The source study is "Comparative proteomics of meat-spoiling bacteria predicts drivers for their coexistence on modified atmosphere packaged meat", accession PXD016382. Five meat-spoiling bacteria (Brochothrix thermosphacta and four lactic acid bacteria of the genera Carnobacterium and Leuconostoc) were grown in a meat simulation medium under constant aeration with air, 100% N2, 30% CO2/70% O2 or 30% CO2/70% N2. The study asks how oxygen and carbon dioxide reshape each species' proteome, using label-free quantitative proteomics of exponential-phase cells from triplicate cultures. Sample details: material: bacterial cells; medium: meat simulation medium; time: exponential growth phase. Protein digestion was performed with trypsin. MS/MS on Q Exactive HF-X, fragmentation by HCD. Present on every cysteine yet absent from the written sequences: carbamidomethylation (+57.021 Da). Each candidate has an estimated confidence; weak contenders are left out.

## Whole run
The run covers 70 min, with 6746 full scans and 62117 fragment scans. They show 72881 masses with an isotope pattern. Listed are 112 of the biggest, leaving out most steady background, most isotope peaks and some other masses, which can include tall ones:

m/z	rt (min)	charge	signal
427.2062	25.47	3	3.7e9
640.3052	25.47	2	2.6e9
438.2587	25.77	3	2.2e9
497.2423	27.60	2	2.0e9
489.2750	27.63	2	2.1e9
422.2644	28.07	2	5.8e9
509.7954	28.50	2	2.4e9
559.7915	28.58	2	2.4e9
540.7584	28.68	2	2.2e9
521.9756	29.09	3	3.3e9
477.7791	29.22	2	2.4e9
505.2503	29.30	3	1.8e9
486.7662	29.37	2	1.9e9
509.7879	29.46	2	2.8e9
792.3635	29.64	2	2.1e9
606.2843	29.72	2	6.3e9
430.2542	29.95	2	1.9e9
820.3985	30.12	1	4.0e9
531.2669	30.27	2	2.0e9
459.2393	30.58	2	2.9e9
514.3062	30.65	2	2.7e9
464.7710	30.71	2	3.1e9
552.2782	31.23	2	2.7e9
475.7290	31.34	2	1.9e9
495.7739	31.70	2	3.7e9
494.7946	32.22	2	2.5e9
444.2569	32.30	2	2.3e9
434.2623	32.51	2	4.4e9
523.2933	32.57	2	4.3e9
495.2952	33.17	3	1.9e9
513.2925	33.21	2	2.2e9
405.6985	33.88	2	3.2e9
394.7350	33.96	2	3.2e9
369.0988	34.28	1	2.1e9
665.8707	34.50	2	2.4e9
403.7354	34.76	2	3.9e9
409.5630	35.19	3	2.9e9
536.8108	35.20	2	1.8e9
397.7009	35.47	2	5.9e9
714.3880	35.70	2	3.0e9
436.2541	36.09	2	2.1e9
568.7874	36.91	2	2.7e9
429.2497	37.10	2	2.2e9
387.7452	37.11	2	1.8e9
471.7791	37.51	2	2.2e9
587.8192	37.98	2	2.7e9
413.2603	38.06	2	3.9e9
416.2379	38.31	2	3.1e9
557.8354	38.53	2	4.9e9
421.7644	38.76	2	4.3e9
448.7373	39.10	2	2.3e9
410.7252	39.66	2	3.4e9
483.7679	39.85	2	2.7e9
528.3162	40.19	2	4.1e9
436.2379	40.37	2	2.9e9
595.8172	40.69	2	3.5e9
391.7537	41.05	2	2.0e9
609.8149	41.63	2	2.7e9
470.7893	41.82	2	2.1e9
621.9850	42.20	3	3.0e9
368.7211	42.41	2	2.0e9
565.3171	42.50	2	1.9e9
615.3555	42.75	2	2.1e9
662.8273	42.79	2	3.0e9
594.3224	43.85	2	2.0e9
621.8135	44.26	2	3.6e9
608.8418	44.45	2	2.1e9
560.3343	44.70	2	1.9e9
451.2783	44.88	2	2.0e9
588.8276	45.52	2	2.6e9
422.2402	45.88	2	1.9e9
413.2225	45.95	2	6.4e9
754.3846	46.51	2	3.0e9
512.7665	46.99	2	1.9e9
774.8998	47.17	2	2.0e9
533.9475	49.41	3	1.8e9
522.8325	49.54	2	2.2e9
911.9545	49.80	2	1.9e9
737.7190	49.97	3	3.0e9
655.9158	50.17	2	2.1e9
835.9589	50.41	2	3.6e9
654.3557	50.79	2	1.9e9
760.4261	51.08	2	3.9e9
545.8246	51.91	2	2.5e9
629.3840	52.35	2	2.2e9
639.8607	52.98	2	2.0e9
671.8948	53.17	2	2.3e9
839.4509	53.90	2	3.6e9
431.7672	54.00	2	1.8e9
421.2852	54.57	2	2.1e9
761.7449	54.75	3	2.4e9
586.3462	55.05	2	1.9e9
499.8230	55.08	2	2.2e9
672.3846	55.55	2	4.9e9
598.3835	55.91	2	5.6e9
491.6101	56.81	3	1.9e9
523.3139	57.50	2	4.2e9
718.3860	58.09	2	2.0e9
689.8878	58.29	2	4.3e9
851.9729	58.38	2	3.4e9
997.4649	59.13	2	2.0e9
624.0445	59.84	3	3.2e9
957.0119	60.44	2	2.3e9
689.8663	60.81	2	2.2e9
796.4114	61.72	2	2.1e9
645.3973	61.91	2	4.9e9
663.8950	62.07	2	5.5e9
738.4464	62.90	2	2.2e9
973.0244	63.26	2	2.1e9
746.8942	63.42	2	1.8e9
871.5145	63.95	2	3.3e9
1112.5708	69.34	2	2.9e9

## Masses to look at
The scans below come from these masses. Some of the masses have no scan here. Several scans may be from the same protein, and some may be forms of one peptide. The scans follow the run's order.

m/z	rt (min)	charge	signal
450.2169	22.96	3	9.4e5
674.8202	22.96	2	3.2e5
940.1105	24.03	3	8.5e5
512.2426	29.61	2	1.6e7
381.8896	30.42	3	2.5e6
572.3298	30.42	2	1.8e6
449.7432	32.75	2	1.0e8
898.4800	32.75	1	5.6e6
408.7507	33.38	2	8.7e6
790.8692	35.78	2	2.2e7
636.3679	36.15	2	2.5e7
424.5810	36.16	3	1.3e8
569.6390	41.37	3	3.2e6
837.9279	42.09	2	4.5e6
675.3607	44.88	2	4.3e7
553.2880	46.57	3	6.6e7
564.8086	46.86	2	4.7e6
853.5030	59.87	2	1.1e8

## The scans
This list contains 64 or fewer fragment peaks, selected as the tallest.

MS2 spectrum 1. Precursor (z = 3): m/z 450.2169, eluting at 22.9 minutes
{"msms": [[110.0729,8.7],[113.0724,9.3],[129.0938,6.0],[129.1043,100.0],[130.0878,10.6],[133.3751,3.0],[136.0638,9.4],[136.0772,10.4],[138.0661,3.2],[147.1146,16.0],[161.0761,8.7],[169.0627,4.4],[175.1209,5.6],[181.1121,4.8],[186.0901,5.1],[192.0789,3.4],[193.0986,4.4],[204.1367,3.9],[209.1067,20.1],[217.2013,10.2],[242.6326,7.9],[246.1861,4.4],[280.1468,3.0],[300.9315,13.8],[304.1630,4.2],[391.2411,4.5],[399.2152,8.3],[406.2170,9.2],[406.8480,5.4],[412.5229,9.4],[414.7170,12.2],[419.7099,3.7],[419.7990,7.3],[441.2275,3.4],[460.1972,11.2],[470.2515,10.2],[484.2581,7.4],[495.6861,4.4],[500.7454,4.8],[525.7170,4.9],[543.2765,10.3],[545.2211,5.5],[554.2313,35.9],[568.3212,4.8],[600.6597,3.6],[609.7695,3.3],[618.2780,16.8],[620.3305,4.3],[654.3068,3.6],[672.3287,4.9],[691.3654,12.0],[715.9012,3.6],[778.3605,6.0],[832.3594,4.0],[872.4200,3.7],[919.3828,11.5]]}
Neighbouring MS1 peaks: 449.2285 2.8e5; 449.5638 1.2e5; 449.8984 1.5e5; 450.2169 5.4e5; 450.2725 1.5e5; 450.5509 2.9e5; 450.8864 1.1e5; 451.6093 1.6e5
Annotated peaks:
ion	m/z
y1	147.1146
y2	246.1861
y3	406.2170
y4	543.2765
y5	672.3287
y6	832.3594
y7	919.3828
y7^2+	460.1972
y8^2+	525.7170
y9^2+	554.2313
y10^2+	618.2780
y10^3+	412.5229
y1-H2O	129.1043
y1-NH3	130.0878
y5-H2O	654.3068
y9-H2O^2+	545.2211
y10-NH3^2+	609.7695
imm. H	110.0729
Best hit: IKGMSCEHCVK
Reliability: very high

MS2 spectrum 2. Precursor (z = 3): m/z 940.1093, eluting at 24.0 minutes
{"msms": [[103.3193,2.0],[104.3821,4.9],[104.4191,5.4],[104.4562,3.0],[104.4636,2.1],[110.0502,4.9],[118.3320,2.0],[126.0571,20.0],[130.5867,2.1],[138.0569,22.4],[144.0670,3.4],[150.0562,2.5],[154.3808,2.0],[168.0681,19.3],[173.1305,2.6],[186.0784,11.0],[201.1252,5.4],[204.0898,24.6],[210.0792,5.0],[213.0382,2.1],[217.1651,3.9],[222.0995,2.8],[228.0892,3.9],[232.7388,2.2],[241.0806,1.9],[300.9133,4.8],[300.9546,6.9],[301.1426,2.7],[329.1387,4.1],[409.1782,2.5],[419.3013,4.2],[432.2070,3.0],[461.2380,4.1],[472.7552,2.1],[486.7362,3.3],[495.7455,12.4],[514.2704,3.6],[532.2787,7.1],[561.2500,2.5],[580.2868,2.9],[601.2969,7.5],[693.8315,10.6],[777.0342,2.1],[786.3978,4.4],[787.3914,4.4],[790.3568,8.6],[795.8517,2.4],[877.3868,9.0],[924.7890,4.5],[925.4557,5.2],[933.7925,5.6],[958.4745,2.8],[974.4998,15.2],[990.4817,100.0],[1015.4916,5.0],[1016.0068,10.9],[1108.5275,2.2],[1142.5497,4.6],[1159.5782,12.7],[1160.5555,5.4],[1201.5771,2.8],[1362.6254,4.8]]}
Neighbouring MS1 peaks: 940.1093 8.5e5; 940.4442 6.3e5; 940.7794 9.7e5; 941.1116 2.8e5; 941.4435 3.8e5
Annotated peaks: no assignments
Best hit: none found

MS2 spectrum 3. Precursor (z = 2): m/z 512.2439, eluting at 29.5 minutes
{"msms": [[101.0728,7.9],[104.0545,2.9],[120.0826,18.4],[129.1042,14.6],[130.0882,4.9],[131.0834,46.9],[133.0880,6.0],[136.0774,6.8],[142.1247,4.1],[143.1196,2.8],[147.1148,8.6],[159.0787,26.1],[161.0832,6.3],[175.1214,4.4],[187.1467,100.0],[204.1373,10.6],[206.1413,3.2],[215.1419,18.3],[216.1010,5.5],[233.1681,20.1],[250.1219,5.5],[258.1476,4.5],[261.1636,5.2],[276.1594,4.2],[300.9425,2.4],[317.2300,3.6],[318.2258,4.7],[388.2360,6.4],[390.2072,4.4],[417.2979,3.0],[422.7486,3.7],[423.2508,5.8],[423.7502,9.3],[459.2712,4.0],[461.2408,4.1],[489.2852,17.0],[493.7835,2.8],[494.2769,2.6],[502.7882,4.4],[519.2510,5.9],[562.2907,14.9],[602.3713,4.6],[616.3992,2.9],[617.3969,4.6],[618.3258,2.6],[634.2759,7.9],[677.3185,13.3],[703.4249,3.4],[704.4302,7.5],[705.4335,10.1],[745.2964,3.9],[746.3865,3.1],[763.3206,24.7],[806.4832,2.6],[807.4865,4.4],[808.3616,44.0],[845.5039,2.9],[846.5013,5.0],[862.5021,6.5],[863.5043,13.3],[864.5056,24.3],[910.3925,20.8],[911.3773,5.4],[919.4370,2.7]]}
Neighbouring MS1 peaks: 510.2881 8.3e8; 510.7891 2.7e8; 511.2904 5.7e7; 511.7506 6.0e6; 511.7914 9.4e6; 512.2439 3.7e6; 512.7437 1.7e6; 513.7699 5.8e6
Annotated peaks:
ion	m/z
y1	147.1148
y2	276.1594
y4	519.2510
y6	763.3206
y7	910.3925
b2	261.1636
b3	390.2072
b5	634.2759
y1-H2O	129.1042
y1-NH3	130.0882
y2-H2O	258.1476
a2	233.1681
imm. F	120.0826
Best hit: IFEDENEK
Reliability: very high
Probably mixed in: TIMDTGGAEK, 2+, precursor 511.75. Ions: b2 215.1419, y5 461.2408, y6 562.2907, y7 677.3185, y8 808.3616

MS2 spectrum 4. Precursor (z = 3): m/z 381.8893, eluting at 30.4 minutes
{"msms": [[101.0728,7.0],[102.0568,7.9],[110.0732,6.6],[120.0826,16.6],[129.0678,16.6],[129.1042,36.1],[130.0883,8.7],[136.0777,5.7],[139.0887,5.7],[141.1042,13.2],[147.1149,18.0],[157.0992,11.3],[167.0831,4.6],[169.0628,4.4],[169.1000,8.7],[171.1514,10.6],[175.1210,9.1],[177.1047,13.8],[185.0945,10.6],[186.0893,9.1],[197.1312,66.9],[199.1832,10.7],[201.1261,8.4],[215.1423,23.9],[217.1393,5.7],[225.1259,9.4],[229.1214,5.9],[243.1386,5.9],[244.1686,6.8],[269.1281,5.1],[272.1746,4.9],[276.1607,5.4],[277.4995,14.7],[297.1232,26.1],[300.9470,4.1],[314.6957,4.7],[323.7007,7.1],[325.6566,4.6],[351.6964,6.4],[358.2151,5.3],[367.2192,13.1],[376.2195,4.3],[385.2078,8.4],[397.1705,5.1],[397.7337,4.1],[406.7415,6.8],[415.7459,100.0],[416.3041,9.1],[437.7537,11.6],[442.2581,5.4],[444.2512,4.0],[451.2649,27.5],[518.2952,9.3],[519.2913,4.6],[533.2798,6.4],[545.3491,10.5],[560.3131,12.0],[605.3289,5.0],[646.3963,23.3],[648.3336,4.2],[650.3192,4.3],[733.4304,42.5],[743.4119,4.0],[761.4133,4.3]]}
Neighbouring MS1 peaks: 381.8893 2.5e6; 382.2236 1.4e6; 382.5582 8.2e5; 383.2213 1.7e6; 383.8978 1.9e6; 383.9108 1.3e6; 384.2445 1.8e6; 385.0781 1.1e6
Annotated peaks:
ion	m/z
y1	147.1149
y3	416.3041
y4	545.3491
y5	646.3963
y5^2+	323.7007
y6	733.4304
y6^2+	367.2192
y7^2+	415.7459
y7^3+	277.4995
y8^2+	451.2649
b2	243.1386
y1-H2O	129.1042
y1-NH3	130.0883
y5-H2O^2+	314.6957
y6-H2O^2+	358.2151
y7-H2O^2+	406.7415
y8-H2O^2+	442.2581
b2-H2O	225.1259
a1	102.0568
a2	215.1423
int. AP-CO	141.1042
int. PS-CO	157.0992
int. PS-H2O	167.0831
int. AP	169.1000
int. PS	185.0945
Best hit: EIAPSTELRK
Reliability: very high

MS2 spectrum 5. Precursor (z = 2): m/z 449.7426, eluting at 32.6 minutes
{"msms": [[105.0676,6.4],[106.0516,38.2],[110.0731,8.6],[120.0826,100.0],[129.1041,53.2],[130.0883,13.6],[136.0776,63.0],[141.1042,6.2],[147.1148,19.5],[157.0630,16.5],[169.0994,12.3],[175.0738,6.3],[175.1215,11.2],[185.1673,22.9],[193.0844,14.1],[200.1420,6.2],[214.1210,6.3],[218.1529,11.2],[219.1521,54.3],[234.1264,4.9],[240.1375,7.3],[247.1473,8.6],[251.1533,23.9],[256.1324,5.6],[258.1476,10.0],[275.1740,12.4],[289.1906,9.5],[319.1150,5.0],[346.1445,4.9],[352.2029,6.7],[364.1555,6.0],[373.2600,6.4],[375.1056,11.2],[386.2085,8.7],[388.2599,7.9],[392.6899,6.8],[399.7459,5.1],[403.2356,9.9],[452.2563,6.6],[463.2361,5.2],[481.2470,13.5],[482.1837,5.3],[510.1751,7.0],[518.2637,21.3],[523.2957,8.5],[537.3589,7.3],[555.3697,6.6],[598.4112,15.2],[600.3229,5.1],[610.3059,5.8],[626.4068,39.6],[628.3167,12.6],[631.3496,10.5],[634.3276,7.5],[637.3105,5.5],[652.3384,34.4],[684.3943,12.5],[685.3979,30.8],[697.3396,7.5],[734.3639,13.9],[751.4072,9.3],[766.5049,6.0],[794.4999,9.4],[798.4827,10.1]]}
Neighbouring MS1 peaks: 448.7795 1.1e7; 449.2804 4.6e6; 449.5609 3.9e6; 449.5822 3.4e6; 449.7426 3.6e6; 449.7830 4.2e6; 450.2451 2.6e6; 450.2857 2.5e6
Annotated peaks:
ion	m/z
y1	147.1148
y2	218.1529
y3	289.1906
y4	452.2563
y5	523.2957
y6	652.3384
y7	751.4072
b2	247.1473
y1-H2O	129.1041
y1-NH3	130.0883
y2-H2O	200.1420
y6-H2O	634.3276
b7-H2O	734.3639
a2	219.1521
int. EAY-H2O	346.1445
int. EAY	364.1555
imm. F	120.0826
imm. Y	136.0776
Best hit: FVEAYAAK
Reliability: very high

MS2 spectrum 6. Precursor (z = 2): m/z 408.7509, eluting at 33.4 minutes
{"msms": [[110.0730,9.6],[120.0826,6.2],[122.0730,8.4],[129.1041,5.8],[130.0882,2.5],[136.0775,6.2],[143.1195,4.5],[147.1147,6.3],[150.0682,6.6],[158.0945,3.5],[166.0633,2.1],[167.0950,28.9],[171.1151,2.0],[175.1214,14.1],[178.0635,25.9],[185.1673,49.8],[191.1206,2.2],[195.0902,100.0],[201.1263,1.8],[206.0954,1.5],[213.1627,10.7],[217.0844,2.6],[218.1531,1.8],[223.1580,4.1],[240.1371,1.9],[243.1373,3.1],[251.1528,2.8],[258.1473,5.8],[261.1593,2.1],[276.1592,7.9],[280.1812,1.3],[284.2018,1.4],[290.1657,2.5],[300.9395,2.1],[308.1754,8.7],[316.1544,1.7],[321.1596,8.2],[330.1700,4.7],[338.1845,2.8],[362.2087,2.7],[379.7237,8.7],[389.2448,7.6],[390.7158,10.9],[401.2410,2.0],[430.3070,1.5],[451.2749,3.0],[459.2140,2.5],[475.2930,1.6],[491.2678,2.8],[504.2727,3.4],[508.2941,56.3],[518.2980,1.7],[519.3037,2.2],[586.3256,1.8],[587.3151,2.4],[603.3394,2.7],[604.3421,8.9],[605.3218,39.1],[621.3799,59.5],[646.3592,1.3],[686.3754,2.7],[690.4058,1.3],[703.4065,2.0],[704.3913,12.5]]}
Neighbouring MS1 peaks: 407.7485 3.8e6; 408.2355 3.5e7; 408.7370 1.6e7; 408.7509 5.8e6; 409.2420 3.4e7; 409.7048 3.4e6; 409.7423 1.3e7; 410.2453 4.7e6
Annotated peaks:
ion	m/z
y1	147.1147
y2	261.1593
y3	362.2087
y4	475.2930
y5	604.3421
y6	703.4065
b2	213.1627
y1-H2O	129.1041
y1-NH3	130.0882
y5-H2O	586.3256
y5-NH3	587.3151
y6-NH3	686.3754
a2	185.1673
Best hit: LVELTNK
Reliability: very high

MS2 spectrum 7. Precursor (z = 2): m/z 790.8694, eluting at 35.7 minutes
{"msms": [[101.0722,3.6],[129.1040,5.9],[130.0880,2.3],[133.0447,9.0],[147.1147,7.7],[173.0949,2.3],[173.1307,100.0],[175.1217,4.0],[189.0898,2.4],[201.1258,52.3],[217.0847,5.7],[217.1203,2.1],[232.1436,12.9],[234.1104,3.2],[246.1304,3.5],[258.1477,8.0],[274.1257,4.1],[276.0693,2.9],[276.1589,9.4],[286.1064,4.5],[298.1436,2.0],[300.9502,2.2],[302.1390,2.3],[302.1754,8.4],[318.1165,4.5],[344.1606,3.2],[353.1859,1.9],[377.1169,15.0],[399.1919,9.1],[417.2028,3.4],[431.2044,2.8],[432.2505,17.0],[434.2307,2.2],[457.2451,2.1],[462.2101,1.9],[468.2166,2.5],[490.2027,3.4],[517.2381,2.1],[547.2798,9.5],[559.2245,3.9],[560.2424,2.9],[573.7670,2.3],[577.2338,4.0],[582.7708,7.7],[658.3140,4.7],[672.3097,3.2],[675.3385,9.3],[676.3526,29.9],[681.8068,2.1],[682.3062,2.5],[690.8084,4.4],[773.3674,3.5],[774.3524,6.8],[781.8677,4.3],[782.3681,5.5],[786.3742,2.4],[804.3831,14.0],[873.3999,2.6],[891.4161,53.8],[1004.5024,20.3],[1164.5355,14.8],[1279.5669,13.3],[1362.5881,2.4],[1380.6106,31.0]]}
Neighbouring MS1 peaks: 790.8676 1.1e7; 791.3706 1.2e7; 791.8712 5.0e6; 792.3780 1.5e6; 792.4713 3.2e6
Annotated peaks:
ion	m/z
y1	147.1147
y2	276.1589
y4	432.2505
y5	547.2798
y6	675.3385
y7	804.3831
y8	891.4161
y9	1004.5024
y10	1164.5355
y10^2+	582.7708
y11	1279.5669
y12	1380.6106
y12^2+	690.8084
b2	201.1258
b3	302.1754
b4	417.2028
b5	577.2338
y1-H2O	129.1040
y1-NH3	130.0880
y2-H2O	258.1477
y6-NH3	658.3140
y7-H2O	786.3742
y8-H2O	873.3999
y10-H2O^2+	573.7670
y12-H2O^2+	681.8068
b4-H2O	399.1919
b5-H2O	559.2245
b6-H2O	672.3097
a2	173.1307
prec-H2O^2+	781.8677
int. TD-CO	189.0898
int. TD	217.0847
int. CL-CO	246.1304
int. CL	274.1257
int. DC	276.0693
int. TDC	377.1169
int. TDCL	490.2027
imm. Q	101.0722
imm. C(cam)	133.0447
y12-H2O^2+ isotope	682.3062
prec-H2O^2+ isotope	782.3681
Best hit: TVTDCLSEQDGVEK
Reliability: very high

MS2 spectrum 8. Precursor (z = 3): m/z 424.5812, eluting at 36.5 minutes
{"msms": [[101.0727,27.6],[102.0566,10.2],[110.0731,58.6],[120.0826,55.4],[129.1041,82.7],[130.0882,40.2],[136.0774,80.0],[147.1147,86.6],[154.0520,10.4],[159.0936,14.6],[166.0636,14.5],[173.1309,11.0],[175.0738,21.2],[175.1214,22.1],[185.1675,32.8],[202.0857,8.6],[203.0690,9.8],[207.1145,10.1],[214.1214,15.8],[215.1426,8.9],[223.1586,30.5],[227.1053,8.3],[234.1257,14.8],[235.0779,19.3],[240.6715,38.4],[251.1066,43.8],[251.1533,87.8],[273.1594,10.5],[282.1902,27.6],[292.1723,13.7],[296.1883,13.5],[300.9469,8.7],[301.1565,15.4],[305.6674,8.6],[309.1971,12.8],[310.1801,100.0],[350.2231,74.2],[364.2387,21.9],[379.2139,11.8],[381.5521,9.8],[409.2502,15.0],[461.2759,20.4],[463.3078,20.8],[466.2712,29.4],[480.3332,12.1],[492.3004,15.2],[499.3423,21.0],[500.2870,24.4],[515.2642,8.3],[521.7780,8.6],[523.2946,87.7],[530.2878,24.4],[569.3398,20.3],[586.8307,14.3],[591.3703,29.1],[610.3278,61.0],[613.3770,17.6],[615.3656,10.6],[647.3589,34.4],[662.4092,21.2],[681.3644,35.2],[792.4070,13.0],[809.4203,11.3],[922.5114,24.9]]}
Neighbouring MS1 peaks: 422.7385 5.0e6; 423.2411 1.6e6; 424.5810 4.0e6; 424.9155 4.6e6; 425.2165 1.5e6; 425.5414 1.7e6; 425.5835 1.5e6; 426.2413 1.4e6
Annotated peaks:
ion	m/z
y1	147.1147
y2	310.1801
y3	409.2502
y4	466.2712
y5	523.2946
y6	610.3278
y6^2+	305.6674
y7	681.3644
y8	809.4203
y9	922.5114
y10^2+	530.2878
y11^2+	586.8307
b3	350.2231
b4	463.3078
b5	591.3703
b5^2+	296.1883
b6	662.4092
y1-H2O	129.1041
y1-NH3	130.0882
y10-NH3^2+	521.7780
a2	185.1675
int. SGG	202.0857
int. GGV	214.1214
int. LH-CO	223.1586
int. LH	251.1533
int. SGGV	301.1565
int. LHI	364.2387
int. HIQ	379.2139
int. LHIQ	492.3004
imm. Q	101.0727
imm. H	110.0731
imm. Y	136.0774
Best hit: VLHIQASGGVYK
Reliability: very high

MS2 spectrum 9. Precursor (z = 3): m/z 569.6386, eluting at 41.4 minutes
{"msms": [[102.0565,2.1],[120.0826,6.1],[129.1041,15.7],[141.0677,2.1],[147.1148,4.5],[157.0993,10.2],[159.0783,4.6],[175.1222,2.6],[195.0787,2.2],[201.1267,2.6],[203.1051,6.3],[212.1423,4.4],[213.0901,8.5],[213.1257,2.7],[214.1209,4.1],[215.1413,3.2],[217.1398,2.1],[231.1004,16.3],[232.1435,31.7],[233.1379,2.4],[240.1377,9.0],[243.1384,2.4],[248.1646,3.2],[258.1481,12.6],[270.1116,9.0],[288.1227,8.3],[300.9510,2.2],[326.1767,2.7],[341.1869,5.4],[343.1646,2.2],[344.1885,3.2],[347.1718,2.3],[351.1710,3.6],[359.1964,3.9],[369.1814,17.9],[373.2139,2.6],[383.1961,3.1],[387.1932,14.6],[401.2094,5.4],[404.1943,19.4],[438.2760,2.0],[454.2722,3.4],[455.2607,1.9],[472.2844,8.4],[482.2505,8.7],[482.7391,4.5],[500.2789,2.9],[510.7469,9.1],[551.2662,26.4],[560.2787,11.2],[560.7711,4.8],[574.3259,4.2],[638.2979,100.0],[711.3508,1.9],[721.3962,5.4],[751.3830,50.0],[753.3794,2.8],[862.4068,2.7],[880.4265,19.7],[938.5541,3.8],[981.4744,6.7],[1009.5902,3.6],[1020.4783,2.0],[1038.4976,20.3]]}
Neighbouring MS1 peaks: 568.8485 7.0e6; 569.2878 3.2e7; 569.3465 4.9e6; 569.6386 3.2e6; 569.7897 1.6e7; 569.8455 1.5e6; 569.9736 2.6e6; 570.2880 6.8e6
Annotated peaks: no assignments
Best hit: no confident match

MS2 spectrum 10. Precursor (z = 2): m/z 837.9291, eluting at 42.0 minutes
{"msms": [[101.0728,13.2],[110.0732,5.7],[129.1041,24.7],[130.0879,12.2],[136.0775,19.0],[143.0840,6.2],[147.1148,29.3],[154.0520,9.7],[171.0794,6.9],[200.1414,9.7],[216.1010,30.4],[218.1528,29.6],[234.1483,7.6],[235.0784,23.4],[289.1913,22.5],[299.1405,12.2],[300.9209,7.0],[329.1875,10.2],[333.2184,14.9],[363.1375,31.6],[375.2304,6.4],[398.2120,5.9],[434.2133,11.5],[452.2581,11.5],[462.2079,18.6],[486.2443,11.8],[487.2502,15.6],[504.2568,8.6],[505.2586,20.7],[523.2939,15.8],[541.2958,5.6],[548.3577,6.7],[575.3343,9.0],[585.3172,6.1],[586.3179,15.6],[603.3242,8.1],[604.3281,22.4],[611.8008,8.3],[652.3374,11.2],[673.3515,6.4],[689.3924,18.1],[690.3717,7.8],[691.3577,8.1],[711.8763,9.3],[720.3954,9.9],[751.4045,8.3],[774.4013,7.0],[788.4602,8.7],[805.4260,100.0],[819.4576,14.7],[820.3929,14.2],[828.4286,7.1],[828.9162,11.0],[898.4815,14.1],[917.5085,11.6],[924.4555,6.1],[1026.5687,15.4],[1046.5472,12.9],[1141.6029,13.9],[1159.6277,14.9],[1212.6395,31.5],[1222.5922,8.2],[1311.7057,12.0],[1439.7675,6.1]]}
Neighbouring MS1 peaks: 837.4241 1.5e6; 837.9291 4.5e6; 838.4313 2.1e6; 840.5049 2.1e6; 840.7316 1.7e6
Annotated peaks:
ion	m/z
y1	147.1148
y2	218.1528
y3	289.1913
y4	452.2581
y5	523.2939
y6	652.3374
y7	751.4045
y8	898.4815
y9	1026.5687
y10	1141.6029
y11	1212.6395
y12	1311.7057
y13	1439.7675
y13^2+	720.3954
b2	235.0784
b3	363.1375
b4	462.2079
b11	1222.5922
b11^2+	611.8008
y1-H2O	129.1041
y1-NH3	130.0879
y2-H2O	200.1414
y13-NH3^2+	711.8763
b2-CH4SO	171.0794
b3-CH4SO	299.1405
a4	434.2133
prec-CH4SO^2+	805.4260
prec-NH3^2+	828.9162
imm. Q	101.0728
imm. Y	136.0775
Best hit: SM[+15.9949]QVADKFVEAYAAK with an M+1 precursor
Reliability: very high

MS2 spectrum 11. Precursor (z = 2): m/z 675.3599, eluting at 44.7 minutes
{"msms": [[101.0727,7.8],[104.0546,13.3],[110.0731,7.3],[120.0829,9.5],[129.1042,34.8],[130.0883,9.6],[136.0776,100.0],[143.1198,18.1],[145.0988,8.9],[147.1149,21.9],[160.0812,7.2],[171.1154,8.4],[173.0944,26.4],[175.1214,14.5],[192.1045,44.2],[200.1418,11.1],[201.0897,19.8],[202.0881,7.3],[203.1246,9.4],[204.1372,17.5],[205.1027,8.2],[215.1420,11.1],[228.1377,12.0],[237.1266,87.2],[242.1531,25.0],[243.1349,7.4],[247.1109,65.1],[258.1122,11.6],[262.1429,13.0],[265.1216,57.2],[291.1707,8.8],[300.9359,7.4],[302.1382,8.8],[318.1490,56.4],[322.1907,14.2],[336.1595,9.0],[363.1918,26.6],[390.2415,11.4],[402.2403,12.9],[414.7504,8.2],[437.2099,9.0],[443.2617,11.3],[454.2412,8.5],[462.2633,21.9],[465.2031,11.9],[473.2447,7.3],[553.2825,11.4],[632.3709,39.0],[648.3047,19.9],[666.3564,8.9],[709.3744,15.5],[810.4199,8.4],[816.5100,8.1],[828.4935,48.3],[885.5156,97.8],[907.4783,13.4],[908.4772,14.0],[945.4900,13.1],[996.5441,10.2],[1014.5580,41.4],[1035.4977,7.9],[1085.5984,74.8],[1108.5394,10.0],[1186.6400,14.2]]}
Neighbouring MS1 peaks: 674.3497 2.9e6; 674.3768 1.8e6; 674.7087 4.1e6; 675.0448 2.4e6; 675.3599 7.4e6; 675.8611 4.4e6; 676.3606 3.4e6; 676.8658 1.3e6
Annotated peaks:
ion	m/z
y1	147.1149
y2	262.1429
y3	363.1918
y4	462.2633
y6	632.3709
y8	828.4935
y8^2+	414.7504
y9	885.5156
y9^2+	443.2617
y10	1014.5580
y11	1085.5984
y12	1186.6400
b2	265.1216
b3	336.1595
b4	465.2031
y1-H2O	129.1042
y1-NH3	130.0883
y10-H2O	996.5441
b2-H2O	247.1109
b3-H2O	318.1490
a2	237.1266
a4	437.2099
prec-H2O^2+	666.3564
int. GL-CO	143.1198
int. TA-CO	145.0988
int. GL	171.1154
int. TA	173.0944
int. AE	201.0897
int. AEG	258.1122
int. TAE	302.1382
imm. Y	136.0776
Best hit: YTAEGPVGLVTDK
Reliability: very high

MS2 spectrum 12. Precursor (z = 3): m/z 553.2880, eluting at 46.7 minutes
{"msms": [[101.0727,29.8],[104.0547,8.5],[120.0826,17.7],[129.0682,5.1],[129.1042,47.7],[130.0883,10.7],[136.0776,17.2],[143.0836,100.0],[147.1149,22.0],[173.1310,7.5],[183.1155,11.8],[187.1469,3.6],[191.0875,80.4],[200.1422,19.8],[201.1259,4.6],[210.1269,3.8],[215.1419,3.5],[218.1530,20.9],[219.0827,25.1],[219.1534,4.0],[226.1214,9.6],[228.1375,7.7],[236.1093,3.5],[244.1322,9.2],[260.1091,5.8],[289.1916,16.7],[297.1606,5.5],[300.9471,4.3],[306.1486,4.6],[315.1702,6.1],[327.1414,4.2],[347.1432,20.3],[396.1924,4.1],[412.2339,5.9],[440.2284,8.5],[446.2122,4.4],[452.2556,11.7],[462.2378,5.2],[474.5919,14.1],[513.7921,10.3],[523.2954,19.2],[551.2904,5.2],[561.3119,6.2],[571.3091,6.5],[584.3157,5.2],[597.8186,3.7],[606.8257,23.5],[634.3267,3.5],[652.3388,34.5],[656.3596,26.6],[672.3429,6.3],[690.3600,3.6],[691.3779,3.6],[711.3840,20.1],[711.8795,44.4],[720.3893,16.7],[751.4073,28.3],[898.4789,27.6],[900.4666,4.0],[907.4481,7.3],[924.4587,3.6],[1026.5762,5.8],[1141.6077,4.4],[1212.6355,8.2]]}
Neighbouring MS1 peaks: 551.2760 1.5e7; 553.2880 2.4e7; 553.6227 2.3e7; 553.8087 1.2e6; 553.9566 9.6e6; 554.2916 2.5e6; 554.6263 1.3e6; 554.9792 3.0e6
Against scan 5, the neutral mass is about 759.37 Da heavier. The peaks in common include that scan's y1, y2, y3, y4, y5, y6 and y7.
Annotated peaks:
ion	m/z
y1	147.1149
y2	218.1530
y3	289.1916
y4	452.2556
y5	523.2954
y6	652.3388
y7	751.4073
y8	898.4789
y9	1026.5762
y9^2+	513.7921
y10	1141.6077
y10^2+	571.3091
y11	1212.6355
y11^2+	606.8257
y12^2+	656.3596
y13^2+	720.3893
b2	219.0827
b3	347.1432
b4	446.2122
b8	907.4481
y1-H2O	129.1042
y1-NH3	130.0883
y2-H2O	200.1422
y2-NH3	201.1259
y6-H2O	634.3267
y11-H2O^2+	597.8186
y13-H2O^2+	711.3840
y13-NH3^2+	711.8795
a2	191.0875
int. AA	143.0836
int. QV	228.1375
int. DK	244.1322
int. MQ	260.1091
int. AYA	306.1486
int. ADK	315.1702
int. ADKF	462.2378
imm. Q	101.0727
imm. M	104.0547
imm. F	120.0826
imm. Y	136.0776
Best hit: SMQVADKFVEAYAAK
Reliability: very high

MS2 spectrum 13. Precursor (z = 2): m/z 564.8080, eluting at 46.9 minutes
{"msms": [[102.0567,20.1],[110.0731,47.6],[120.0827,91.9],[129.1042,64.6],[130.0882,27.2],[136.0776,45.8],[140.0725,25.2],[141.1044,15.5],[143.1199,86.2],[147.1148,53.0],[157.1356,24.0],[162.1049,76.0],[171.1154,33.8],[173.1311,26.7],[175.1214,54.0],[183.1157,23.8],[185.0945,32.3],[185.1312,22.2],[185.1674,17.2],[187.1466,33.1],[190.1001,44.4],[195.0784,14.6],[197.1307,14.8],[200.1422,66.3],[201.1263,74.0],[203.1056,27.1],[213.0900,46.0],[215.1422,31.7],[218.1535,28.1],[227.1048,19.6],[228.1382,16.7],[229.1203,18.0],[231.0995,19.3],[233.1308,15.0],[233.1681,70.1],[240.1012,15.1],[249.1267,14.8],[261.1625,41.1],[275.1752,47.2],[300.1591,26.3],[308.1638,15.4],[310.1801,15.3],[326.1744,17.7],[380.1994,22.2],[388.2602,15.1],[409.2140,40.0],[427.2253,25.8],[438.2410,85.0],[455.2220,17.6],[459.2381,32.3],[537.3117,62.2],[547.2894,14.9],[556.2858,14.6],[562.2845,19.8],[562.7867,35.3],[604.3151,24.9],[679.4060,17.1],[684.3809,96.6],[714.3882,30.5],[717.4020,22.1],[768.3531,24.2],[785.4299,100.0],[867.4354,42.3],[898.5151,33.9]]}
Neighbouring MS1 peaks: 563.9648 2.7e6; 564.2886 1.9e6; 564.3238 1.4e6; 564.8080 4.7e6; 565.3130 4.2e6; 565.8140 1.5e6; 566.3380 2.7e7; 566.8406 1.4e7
Annotated peaks:
ion	m/z
y1	147.1148
y2	218.1535
y3	275.1752
y4	438.2410
y5	537.3117
y6	684.3809
y7	785.4299
y8	898.5151
b2	231.0995
y1-H2O	129.1042
y1-NH3	130.0882
y2-H2O	200.1422
y2-NH3	201.1263
b2-H2O	213.0900
b3-H2O	326.1744
b4-H2O	427.2253
a1	102.0567
a2	203.1056
imm. F	120.0827
imm. Y	136.0776
Best hit: ETLTFVYGAK
Reliability: very high

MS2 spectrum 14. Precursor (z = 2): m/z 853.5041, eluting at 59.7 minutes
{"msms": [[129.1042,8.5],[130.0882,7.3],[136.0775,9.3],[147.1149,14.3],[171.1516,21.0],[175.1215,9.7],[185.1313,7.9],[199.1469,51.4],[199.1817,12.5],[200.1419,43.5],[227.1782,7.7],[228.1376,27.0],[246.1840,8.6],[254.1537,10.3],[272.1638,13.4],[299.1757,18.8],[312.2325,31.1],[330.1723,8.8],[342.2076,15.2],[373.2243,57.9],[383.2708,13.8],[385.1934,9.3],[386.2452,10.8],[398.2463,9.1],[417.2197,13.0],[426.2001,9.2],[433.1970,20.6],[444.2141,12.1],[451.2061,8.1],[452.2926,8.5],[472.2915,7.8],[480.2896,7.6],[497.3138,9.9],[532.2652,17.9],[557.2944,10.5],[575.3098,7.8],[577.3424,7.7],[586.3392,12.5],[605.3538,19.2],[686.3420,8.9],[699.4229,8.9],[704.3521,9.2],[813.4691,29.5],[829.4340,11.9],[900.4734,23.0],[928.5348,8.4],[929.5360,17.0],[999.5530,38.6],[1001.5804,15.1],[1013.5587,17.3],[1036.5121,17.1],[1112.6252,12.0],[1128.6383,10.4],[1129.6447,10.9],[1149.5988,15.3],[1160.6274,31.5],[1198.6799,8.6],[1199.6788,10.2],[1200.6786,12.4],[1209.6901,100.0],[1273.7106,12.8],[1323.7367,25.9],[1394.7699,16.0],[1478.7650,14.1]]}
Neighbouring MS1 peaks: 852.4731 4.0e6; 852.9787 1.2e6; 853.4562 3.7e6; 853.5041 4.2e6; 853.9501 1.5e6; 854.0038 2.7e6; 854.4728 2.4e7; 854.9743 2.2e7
Annotated peaks:
ion	m/z
y1	175.1215
y3	373.2243
y4	472.2915
y5	586.3392
y6	699.4229
y7	813.4691
y8	999.5530
y10	1209.6901
y10^2+	605.3538
y11	1323.7367
y12	1394.7699
b2	199.1469
b3	312.2325
b4	383.2708
b5	497.3138
b5-NH3	480.2896
b6-NH3	577.3424
a2	171.1516
int. IA	185.1313
int. NL-CO	200.1419
int. NL	228.1376
int. IAN	299.1757
int. VIAN	398.2463
Best hit: VVIANPLWNLNVPTR
Reliability: very high
Probably mixed in: GLTYLFIAHDLSMVK, 2+, precursor 854.47. Ions: y1 147.1149, y2 246.1840, b3 272.1638, y7 829.4340, y8 900.4734, y9 1013.5587, y10 1160.6274, y11 1273.7106

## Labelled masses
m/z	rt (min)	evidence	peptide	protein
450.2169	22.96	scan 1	IKGMSCEHCVK	Copper-binding protein (A0A7Z8G428)
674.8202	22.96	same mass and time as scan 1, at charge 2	IKGMSCEHCVK	Copper-binding protein (A0A7Z8G428)
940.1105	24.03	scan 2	no label	-
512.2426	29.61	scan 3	IFEDENEK	dtd
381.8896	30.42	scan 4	EIAPSTELRK	DUF488 domain-containing protein (A0A4R9CI11)
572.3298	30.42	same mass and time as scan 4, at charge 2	EIAPSTELRK	DUF488 domain-containing protein (A0A4R9CI11)
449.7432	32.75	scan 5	FVEAYAAK	azoR
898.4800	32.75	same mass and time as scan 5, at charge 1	FVEAYAAK	azoR
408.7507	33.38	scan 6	LVELTNK	DUF488 domain-containing protein (A0A4R9CI11)
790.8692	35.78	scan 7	TVTDCLSEQDGVEK	Copper-binding protein (A0A7Z8G428)
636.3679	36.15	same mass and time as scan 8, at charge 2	VLHIQASGGVYK	azoR
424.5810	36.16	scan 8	VLHIQASGGVYK	azoR
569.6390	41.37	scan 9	no label	-
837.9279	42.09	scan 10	SM[+15.9949]QVADKFVEAYAAK with an M+1 precursor	azoR
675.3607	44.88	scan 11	YTAEGPVGLVTDK	azoR
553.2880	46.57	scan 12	SMQVADKFVEAYAAK	azoR
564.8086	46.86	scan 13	ETLTFVYGAK	DUF488 domain-containing protein (A0A4R9CI11)
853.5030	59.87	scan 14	VVIANPLWNLNVPTR	azoR

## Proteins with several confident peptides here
- Scans 1 and 7: 2 peptides of Copper-binding protein (CKN69_07665, A0A7Z8G428). These scans cover residues 8-32 of its 71 residues.
- Scans 4, 6 and 13: 3 peptides of DUF488 domain-containing protein (CKN69_05460, A0A4R9CI11). These scans cover residues 42-51, 81-87 and 91-100 of its 125 residues.
- Scans 5, 8, 10, 11, 12 and 14: 5 peptides of FMN dependent NADH:quinone oxidoreductase (azoR, A0A2R7ZZ54). These scans cover residues 19-33, 96-110, 127-139 and 141-152 of its 206 residues.